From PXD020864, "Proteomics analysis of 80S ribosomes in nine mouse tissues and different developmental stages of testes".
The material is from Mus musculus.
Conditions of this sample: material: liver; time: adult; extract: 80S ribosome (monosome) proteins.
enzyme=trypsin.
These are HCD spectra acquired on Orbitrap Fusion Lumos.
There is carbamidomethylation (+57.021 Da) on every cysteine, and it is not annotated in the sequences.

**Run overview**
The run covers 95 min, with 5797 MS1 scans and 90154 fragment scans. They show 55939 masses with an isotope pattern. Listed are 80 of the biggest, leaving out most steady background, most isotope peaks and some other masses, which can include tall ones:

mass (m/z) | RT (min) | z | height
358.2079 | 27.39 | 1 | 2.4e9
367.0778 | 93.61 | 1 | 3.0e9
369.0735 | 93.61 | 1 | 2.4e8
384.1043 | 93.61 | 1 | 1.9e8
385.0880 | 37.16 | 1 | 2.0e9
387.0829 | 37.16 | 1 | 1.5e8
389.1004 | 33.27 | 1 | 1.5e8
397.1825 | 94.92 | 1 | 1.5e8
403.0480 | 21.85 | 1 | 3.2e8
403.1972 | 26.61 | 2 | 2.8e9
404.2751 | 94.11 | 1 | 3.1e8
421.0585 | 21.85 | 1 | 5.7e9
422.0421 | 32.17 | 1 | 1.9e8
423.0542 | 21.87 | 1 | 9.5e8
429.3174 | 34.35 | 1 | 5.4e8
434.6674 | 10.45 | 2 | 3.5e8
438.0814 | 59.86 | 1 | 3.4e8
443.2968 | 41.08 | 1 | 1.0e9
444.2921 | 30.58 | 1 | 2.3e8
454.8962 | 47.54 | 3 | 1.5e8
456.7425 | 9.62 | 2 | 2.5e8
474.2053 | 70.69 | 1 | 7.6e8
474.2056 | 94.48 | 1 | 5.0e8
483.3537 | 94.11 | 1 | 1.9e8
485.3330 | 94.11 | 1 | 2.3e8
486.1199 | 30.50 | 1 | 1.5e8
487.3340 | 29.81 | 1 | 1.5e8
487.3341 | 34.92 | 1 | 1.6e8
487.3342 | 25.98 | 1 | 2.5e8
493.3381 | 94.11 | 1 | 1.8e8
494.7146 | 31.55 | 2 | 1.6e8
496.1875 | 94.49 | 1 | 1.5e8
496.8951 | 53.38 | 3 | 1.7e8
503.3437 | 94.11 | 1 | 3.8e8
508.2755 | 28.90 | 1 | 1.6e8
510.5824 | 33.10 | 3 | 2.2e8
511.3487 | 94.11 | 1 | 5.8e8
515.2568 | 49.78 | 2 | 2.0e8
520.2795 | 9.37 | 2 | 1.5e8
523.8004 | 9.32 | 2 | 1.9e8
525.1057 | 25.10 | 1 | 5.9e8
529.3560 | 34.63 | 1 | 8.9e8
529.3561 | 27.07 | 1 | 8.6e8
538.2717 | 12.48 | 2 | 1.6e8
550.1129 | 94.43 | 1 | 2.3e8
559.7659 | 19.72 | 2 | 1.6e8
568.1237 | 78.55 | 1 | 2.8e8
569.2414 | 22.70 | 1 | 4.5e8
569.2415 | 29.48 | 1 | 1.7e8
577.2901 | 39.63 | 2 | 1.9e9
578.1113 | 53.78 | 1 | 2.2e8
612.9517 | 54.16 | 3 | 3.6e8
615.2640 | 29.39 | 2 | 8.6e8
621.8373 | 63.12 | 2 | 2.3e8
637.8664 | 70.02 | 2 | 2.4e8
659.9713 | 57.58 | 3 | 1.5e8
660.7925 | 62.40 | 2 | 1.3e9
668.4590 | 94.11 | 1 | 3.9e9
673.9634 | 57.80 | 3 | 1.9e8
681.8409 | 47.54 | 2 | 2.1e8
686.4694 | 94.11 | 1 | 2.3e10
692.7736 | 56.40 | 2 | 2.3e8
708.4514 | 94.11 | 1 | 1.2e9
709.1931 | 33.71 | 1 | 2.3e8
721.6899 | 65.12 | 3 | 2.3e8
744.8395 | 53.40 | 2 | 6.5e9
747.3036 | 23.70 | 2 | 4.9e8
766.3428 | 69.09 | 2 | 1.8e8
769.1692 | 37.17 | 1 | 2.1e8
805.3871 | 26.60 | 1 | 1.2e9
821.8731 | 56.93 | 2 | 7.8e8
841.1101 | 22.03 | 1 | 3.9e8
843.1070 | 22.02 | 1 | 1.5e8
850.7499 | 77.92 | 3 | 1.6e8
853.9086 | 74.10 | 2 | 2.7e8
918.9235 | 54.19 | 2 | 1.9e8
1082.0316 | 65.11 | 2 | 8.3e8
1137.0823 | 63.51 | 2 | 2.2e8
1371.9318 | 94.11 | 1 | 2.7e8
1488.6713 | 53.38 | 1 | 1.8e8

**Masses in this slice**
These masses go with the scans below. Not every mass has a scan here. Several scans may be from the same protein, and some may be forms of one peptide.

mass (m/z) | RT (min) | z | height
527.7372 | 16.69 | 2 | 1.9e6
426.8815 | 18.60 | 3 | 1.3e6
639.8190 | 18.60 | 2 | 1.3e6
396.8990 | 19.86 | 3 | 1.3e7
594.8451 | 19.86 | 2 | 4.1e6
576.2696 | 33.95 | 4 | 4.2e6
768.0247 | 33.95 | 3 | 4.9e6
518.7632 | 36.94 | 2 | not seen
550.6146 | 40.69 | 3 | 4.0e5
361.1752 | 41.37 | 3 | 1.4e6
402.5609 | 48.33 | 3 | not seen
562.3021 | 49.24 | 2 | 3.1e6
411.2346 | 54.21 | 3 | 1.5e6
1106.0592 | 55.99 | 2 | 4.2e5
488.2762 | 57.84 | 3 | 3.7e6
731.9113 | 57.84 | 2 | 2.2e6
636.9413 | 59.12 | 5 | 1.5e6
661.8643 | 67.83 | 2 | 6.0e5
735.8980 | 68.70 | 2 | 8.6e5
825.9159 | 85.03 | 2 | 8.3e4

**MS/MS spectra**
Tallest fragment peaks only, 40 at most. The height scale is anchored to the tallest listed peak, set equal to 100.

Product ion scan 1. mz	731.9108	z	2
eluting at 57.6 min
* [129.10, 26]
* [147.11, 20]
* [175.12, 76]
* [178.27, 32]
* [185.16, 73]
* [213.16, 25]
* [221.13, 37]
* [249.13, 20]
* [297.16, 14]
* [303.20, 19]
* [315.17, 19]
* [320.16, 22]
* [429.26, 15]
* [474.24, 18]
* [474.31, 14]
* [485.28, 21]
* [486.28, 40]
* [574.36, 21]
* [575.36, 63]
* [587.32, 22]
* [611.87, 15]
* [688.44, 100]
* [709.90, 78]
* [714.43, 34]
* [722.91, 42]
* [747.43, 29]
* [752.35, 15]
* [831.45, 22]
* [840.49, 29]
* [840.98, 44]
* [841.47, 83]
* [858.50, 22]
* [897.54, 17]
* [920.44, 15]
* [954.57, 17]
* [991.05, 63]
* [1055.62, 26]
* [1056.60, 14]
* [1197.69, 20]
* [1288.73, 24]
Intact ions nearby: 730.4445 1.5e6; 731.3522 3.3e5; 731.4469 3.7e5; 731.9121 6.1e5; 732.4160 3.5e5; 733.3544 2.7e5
Identified fragments: y1 (175.12), b2 (249.13), b3 (320.16), b8 (858.50), y9-NH3 (1055.62), y11-NH3 (1197.69), b5-H2O (474.24), b6-H2O (587.32), b8-H2O (840.49), b8-NH3 (841.47), a2 (221.13), precursor-H2O++ (722.91)
First choice: TFAATIPRPFSVR
How sure: high, 90%
Other candidates: none
From: Phenylalanine-4-hydroxylase (Pah, P16331)

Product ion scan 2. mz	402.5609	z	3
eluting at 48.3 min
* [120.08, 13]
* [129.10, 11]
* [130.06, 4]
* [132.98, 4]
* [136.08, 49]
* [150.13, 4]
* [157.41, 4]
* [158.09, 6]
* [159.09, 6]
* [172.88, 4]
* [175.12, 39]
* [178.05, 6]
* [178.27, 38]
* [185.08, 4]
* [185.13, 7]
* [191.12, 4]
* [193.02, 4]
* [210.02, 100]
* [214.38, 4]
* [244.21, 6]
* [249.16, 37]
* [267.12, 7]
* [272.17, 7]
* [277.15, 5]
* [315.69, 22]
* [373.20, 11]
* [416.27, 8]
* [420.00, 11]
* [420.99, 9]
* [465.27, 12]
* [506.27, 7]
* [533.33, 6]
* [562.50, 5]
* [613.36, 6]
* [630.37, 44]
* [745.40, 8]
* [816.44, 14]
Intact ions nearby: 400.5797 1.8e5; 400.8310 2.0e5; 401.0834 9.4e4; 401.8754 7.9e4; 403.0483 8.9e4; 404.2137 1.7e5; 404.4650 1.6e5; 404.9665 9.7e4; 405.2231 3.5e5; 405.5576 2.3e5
Identified fragments: y1 (175.12), y4 (533.33), y5 (630.37), y5++ (315.69), y6 (745.40), y6++ (373.20), y7 (816.44), y8++ (465.27), b2 (277.15), y1-NH3 (158.09), a2 (249.16), LA internal (185.13), imm(Y) (136.08)
First choice: LYLADPMKVR
How sure: very high, 99%
Other candidates: none
From: Signal recognition particle 9 kDa protein (Srp9, P49962)

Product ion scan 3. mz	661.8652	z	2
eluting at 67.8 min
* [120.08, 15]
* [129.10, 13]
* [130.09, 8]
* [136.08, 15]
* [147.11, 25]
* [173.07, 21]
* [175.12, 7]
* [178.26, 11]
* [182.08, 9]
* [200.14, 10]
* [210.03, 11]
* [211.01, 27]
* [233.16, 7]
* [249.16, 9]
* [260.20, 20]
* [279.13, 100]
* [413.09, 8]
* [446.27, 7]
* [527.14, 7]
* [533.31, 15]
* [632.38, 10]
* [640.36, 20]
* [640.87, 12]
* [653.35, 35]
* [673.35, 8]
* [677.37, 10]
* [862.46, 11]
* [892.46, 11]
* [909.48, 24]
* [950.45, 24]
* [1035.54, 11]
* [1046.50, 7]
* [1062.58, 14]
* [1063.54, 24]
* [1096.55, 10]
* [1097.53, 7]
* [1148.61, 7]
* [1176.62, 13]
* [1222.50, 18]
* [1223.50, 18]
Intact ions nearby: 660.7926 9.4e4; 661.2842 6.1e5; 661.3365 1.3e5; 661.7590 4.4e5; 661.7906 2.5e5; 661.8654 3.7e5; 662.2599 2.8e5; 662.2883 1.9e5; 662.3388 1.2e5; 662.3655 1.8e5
Identified fragments: -
First choice: not identified

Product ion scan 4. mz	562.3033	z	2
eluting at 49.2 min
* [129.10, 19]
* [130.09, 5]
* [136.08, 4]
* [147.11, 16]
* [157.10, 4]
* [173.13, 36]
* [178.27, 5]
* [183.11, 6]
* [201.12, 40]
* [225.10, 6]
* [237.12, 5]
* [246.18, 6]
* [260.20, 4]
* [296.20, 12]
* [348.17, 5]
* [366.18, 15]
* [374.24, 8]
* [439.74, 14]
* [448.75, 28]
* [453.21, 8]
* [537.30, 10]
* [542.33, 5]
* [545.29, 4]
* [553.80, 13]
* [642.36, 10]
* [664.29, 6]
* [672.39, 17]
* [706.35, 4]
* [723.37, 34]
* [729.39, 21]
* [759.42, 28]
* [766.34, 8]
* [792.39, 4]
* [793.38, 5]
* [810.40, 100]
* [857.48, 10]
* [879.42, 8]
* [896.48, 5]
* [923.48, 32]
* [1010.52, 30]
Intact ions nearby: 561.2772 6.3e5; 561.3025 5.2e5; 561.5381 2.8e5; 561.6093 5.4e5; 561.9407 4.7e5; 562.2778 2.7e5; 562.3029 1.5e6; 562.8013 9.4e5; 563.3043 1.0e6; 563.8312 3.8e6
Identified fragments: y1 (147.11), y2 (260.20), y3 (374.24), y4 (537.30), y6 (723.37), y7 (810.40), y8 (923.48), y9 (1010.52), b2 (201.12), y1-H2O (129.10), y1-NH3 (130.09), y6-NH3 (706.35), y7-H2O (792.39), y7-NH3 (793.38), b2-H2O (183.11), b3-H2O (296.20), a2 (173.13), imm(Y) (136.08)
First choice: LSISGEYNLK
How sure: very high, 99%
Other candidates: none
From: Alpha-1-antitrypsin 1-1 (Serpina1a, P07758) (or a close relative)

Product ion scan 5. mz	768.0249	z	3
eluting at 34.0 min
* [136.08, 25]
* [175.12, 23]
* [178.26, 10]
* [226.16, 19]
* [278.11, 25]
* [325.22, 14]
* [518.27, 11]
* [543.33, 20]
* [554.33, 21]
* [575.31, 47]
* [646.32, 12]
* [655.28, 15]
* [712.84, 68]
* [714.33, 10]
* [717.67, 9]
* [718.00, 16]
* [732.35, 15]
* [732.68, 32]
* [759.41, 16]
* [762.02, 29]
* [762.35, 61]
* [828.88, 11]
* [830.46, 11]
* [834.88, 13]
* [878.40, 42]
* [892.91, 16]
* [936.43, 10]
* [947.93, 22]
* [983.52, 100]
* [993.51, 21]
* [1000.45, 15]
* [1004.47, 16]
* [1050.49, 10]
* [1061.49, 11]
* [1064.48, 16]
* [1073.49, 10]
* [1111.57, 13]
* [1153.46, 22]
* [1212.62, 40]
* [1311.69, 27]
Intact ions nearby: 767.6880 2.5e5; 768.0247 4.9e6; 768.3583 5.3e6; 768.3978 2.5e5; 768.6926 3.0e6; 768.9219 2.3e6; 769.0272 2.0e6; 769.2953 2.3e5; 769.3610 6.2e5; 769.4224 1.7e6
Identified fragments: y1 (175.12), y4 (518.27), y5 (646.32), y6 (759.41), y7 (830.46), y8 (993.51), y9++ (575.31), y11++ (712.84), y13++ (834.88), b2 (278.11), b7 (878.40), b9 (1153.46), b10++ (655.28), b13++ (828.88), b14++ (892.91), b15++ (936.43), b16++ (1000.45), b17++ (1064.48), y15-NH3++ (947.93), y16-NH3++ (1004.47), y17-NH3++ (1061.49), precursor-H2O+++ (762.02), precursor-NH3+++ (762.35), imm(Y) (136.08)
First choice: YNISREDCDRYALQSQQR
How sure: very high, 99%
Other candidates: none
From: 3-ketoacyl-CoA thiolase, mitochondrial (Acaa2, Q8BWT1)

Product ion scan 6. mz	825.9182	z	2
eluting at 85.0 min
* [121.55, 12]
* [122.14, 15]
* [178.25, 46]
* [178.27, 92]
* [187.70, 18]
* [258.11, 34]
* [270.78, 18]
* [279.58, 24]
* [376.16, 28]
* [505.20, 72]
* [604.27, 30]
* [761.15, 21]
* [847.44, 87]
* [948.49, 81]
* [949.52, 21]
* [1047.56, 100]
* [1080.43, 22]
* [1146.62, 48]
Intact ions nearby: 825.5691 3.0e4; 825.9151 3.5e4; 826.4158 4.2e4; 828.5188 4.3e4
Identified fragments: y7 (847.44), y8 (948.49), y9 (1047.56), y10 (1146.62), b3 (376.16), b4 (505.20), b5 (604.27), QE internal (258.11)
First choice: [+43.0058]-GFQEVVTPNIFNSR
How sure: very low, 35%
Other candidates: none of these (moderate, 65%)
From: Threonine--tRNA ligase 1, cytoplasmic (Tars1, Q9D0R2), if the peptide is right

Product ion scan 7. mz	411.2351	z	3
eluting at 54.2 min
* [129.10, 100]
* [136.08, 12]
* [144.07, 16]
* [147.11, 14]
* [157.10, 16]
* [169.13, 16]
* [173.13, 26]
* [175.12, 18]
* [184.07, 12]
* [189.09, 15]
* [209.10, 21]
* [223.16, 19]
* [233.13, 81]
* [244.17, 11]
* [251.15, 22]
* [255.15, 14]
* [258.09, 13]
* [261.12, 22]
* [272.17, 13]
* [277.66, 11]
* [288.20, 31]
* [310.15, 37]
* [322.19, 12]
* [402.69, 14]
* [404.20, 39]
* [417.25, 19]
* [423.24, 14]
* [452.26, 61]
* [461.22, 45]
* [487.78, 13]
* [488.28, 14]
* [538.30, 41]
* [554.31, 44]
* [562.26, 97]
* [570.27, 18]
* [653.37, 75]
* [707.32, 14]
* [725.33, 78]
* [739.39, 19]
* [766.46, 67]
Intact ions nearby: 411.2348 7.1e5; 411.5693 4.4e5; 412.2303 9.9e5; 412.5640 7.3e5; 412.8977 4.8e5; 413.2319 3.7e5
Identified fragments: y1 (175.12), y2 (288.20), y3 (417.25), y4 (554.31), y4++ (277.66), y5 (653.37), y6 (766.46), y7++ (452.26), y8++ (487.78), y9++ (538.30), b1 (157.10), a1 (129.10), AH internal (209.10), HL-CO internal (223.16), HL internal (251.15), TAH internal (310.15), AHL internal (322.19), TAHL internal (423.24), y8++ 13C (488.28)
First choice: [+43.0058]-ITAHLVHELR
How sure: high, 85%
Other candidates: none of these (very low, 15%)
From: 3-ketoacyl-CoA thiolase, mitochondrial (Acaa2, Q8BWT1)

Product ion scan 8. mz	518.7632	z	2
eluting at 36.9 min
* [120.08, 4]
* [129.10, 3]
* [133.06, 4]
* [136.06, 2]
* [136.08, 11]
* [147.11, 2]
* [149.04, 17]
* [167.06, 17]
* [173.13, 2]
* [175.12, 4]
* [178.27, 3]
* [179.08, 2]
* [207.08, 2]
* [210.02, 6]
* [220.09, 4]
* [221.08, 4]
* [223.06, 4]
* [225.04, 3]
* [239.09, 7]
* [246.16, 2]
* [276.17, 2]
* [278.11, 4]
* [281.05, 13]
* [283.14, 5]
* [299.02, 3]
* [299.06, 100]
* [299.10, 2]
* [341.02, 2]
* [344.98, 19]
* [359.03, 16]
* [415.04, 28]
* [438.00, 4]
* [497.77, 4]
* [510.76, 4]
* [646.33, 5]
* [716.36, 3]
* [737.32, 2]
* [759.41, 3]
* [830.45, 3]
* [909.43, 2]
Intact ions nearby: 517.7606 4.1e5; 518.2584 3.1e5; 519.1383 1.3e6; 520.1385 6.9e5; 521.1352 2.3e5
Identified fragments: y1 (175.12), y5 (646.33), y6 (759.41), y7 (830.45), b1 (207.08), b2 (278.11), a1 (179.08), imm(Y) (136.08)
First choice: [+43.0058]-YALQSQQR
How sure: low, 40%
Other candidates: none of these (low, 60%)
From: 3-ketoacyl-CoA thiolase, mitochondrial (Acaa2, Q8BWT1), if the peptide is right

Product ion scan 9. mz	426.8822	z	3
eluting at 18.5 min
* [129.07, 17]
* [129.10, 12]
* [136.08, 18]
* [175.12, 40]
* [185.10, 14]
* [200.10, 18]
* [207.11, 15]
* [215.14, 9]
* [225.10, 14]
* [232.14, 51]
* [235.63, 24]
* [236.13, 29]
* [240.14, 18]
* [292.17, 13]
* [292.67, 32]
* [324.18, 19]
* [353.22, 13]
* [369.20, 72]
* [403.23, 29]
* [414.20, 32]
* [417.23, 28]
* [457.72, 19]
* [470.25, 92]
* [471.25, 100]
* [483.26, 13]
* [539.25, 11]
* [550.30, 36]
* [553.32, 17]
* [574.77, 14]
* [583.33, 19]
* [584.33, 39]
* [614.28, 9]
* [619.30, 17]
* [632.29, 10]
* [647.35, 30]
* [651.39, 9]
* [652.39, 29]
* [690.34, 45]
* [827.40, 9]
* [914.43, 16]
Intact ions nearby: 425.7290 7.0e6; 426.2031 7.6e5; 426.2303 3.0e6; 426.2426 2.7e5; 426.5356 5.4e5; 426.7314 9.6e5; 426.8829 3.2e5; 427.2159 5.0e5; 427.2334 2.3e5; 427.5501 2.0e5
Identified fragments: y1 (175.12), y3 (403.23), y4 (550.30), y5 (647.35), y5++ (324.18), b6 (632.29), b2-H2O (240.14), b6-H2O (614.28)
First choice: KEAESSPFVER
How sure: high, 85%
Other candidates: none of these (very low, 15%)
From: Endoplasmin (Hsp90b1, P08113)

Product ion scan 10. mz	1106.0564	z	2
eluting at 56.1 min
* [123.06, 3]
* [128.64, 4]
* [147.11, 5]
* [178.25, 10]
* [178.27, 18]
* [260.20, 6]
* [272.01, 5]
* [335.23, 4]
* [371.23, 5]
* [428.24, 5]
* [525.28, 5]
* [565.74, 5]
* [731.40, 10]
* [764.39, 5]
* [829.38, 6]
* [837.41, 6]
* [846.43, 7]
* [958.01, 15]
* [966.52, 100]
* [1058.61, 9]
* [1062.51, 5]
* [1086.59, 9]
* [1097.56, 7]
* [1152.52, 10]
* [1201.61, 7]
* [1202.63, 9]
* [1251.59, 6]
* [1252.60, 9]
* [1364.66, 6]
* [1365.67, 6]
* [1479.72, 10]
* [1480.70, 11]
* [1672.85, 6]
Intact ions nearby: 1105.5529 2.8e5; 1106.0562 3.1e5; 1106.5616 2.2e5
Identified fragments: y1 (147.11), y2 (260.20), y6 (731.40), y7 (846.43), y16++ (966.52), b9 (1152.52), b10 (1251.59), b11 (1364.66), b12 (1479.72), y3-NH3 (371.23), y16-NH3++ (958.01), b10 13C (1252.60), b11 13C (1365.67)
First choice: YDPYTQRVEVLDNTQQLK isolated at M+1
How sure: high, 90%
Other candidates: none
From: Phenylalanine-4-hydroxylase (Pah, P16331)

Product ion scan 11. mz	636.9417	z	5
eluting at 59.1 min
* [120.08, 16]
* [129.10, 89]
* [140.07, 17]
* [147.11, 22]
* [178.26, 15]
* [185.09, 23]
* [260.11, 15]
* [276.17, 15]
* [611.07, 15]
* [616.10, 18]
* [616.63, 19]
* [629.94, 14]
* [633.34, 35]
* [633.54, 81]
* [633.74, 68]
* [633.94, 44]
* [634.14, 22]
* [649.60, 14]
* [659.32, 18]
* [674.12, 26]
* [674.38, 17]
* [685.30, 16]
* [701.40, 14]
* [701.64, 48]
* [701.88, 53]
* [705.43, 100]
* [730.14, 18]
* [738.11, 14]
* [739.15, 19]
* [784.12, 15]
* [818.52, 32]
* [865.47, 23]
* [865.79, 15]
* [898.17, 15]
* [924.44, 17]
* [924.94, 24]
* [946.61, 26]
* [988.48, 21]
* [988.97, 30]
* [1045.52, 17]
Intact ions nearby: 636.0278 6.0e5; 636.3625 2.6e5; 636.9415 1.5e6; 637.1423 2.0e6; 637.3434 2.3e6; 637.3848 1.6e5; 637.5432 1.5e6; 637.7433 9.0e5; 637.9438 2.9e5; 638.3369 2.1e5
Identified fragments: y1 (147.11), y6 (705.43), y7 (818.52), y8 (946.61), y19+++ (738.11), y23+++ (898.17), y1-H2O (129.10), b6-H2O (685.30), b16-H2O++ (924.44), b16-NH3++ (924.94), b17-H2O++ (988.48), b17-NH3++ (988.97), b18-NH3++ (1045.52), precursor-H2O^5 (633.34), precursor-NH3^5 (633.54), PS internal (185.09), MQ internal (260.11), FK internal (276.17), imm(F) (120.08), precursor-NH3^5 13C (633.74), precursor-NH3^5 13C2 (633.94), precursor-NH3^5 13C3 (634.14)
First choice: QTMQVDEHARPQTTLEQLQKLPSVFKK
How sure: low, 60%
Other candidates: none of these (low, 40%)
From: 3-ketoacyl-CoA thiolase, mitochondrial (Acaa2, Q8BWT1), if the peptide is right

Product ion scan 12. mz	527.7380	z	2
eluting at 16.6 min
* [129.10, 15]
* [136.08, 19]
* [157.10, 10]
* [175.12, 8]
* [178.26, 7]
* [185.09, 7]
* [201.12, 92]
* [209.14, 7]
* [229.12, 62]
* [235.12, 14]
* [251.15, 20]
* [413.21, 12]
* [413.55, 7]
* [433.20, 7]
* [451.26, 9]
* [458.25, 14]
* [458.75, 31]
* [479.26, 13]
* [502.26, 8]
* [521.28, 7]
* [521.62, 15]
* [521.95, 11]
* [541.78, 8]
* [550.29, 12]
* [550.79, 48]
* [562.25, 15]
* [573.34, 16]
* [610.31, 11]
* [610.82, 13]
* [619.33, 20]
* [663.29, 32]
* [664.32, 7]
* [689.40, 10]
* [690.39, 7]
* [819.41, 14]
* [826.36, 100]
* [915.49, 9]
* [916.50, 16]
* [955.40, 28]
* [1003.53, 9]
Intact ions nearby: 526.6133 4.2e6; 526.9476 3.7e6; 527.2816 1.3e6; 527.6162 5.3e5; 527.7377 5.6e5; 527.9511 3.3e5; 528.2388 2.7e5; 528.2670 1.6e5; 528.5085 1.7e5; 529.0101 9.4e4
Identified fragments: y1 (175.12), y3 (433.20), y4 (562.25), y5 (663.29), y6 (826.36), y7 (955.40), b2 (229.12), a2 (201.12), imm(Y) (136.08)
First choice: VEYTEEER
How sure: very high, 99%
Other candidates: none
From: Phenylalanine-4-hydroxylase (Pah, P16331)

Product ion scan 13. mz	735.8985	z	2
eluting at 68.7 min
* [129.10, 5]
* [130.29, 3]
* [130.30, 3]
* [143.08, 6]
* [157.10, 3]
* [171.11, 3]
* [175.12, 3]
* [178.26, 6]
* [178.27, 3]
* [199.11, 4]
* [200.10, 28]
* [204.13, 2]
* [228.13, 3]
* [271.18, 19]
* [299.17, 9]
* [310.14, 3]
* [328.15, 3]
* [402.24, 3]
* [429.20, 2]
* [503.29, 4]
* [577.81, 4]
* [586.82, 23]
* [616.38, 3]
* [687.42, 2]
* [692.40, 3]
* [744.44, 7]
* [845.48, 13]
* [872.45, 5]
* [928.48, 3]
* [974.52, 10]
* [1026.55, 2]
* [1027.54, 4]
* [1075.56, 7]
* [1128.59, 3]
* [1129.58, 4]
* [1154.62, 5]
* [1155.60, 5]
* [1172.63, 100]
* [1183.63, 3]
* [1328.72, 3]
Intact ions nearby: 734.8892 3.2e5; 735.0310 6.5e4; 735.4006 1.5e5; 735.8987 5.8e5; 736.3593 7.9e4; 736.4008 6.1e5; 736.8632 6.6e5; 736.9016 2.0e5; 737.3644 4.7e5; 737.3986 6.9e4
Identified fragments: y1 (175.12), y3 (402.24), y4 (503.29), y5 (616.38), y6 (687.42), y7 (744.44), y8 (845.48), y9 (974.52), y10 (1075.56), y11 (1172.63), y11++ (586.82), y13 (1328.72), b1 (143.08), b2 (200.10), b3 (299.17), y11-H2O (1154.62), y11-NH3 (1155.60), y11-H2O++ (577.81), a3 (271.18), GV-CO internal (129.10), GV internal (157.10), PT-CO internal (171.11), PT internal (199.11), LN internal (228.13), PTE-H2O internal (310.14), PTE internal (328.15), PTET internal (429.20)
First choice: [+43.0058]-VGVPTETGALTLNR
How sure: high, 90%
Other candidates: none
From: 3-ketoacyl-CoA thiolase, mitochondrial (Acaa2, Q8BWT1)

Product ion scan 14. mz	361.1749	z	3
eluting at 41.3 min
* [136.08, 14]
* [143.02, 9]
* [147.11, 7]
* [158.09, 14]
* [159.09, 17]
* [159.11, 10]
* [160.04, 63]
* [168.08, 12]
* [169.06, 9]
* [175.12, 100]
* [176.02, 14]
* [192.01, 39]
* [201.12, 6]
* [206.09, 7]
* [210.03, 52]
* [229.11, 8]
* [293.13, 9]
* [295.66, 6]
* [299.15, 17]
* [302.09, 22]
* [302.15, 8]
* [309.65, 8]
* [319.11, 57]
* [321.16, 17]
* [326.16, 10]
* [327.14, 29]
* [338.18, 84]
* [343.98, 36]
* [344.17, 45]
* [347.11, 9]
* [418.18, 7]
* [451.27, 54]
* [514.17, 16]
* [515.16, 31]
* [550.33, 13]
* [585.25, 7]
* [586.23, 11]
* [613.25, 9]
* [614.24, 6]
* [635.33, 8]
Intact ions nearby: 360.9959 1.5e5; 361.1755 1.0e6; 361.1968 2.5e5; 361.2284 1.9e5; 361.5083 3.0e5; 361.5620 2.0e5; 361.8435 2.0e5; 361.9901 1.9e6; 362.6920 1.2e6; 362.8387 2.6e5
Identified fragments: -
First choice: no confident match

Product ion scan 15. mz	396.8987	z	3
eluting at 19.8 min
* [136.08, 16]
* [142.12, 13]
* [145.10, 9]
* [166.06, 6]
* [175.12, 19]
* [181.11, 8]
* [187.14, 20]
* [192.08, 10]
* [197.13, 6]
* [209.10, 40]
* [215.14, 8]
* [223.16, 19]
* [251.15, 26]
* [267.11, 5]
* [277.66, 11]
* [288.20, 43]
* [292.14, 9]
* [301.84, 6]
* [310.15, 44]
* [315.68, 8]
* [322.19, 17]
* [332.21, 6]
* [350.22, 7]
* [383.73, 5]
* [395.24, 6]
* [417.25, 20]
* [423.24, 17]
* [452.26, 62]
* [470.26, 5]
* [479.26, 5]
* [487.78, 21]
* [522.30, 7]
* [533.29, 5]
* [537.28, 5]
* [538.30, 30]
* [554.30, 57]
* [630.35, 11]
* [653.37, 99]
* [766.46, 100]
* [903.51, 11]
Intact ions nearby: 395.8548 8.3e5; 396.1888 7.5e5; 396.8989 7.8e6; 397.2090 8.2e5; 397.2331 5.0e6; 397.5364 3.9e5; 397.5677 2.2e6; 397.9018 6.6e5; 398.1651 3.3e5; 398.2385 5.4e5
Against scan 7, the neutral mass is about 43.01 Da lighter. Recurring here: that scan's y3, y4, y4++, y5, y6, y7++, y8++ and y9++.
Identified fragments: y1 (175.12), y2 (288.20), y3 (417.25), y4 (554.30), y4++ (277.66), y5 (653.37), y6 (766.46), y6++ (383.73), y7 (903.51), y7++ (452.26), y7+++ (301.84), y8++ (487.78), y9++ (538.30), b2 (215.14), b4 (423.24), y4-NH3 (537.28), y8-NH3++ (479.26), b2-H2O (197.13), a2 (187.14), a4 (395.24), AH-CO internal (181.11), AH internal (209.10), HL-CO internal (223.16), HL internal (251.15), HE internal (267.11), TAH-H2O internal (292.14), TAH internal (310.15), AHL internal (322.19), HLV internal (350.22)
First choice: ITAHLVHELR
How sure: very high, 99%
Other candidates: none
From: 3-ketoacyl-CoA thiolase, mitochondrial (Acaa2, Q8BWT1)

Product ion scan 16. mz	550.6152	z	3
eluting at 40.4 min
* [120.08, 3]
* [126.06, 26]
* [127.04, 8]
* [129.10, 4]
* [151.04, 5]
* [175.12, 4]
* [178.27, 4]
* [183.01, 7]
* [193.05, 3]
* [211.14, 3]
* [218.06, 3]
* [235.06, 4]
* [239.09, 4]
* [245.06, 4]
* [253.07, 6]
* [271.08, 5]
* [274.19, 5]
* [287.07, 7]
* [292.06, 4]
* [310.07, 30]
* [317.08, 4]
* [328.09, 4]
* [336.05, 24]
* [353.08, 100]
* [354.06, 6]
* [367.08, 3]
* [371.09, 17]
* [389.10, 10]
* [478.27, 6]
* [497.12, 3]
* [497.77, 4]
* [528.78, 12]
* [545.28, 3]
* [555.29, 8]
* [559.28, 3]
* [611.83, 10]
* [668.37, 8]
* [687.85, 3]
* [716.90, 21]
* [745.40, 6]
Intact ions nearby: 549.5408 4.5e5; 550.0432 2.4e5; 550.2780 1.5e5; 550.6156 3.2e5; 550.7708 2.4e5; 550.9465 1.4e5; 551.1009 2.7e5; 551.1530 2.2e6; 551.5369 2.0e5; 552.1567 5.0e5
Identified fragments: y1 (175.12), y2 (274.19), y8++ (497.77), y9++ (555.29), y10++ (611.83), y11++ (668.37), y12++ (716.90), y12+++ (478.27), y13++ (745.40), b2 (218.06)
First choice: CGPLIDLCRGPHVR
How sure: very high, 99%
Other candidates: none
From: Threonine--tRNA ligase 1, cytoplasmic (Tars1, Q9D0R2)

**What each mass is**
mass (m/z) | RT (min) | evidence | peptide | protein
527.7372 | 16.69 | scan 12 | VEYTEEER | Pah
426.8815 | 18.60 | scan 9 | KEAESSPFVER | Hsp90b1
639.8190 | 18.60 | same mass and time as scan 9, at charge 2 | KEAESSPFVER | Hsp90b1
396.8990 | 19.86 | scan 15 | ITAHLVHELR | Acaa2
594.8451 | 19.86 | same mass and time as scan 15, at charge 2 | ITAHLVHELR | Acaa2
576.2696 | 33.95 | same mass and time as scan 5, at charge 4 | YNISREDCDRYALQSQQR | Acaa2
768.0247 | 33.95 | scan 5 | YNISREDCDRYALQSQQR | Acaa2
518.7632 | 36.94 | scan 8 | [+43.0058]-YALQSQQR (only a guess) | Acaa2, if the peptide is right
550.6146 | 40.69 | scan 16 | CGPLIDLCRGPHVR | Tars1
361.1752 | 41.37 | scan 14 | not assigned | -
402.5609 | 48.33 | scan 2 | LYLADPMKVR | Srp9
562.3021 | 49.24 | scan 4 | LSISGEYNLK | Serpina1a (or a close relative)
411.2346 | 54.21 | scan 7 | [+43.0058]-ITAHLVHELR | Acaa2
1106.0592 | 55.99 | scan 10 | YDPYTQRVEVLDNTQQLK isolated at M+1 | Pah
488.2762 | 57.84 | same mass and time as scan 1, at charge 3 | TFAATIPRPFSVR | Pah
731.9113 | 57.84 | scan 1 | TFAATIPRPFSVR | Pah
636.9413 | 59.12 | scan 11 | QTMQVDEHARPQTTLEQLQKLPSVFKK (uncertain) | Acaa2, if the peptide is right
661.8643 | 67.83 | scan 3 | not assigned | -
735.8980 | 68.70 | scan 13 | [+43.0058]-VGVPTETGALTLNR | Acaa2
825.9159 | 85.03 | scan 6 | [+43.0058]-GFQEVVTPNIFNSR (only a guess) | Tars1, if the peptide is right

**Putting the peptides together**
- Scans 1, 10 and 12: 3 peptides of Phenylalanine-4-hydroxylase (Pah, P16331). These scans cover residues 177-184 and 401-431 of its 453 residues.
- Scans 5, 7, 13 and 15: 3 peptides of 3-ketoacyl-CoA thiolase, mitochondrial (Acaa2, Q8BWT1). These scans cover residues 77-90, 172-189 and 361-370 of its 397 residues. Scans 8 and 11 may belong here too.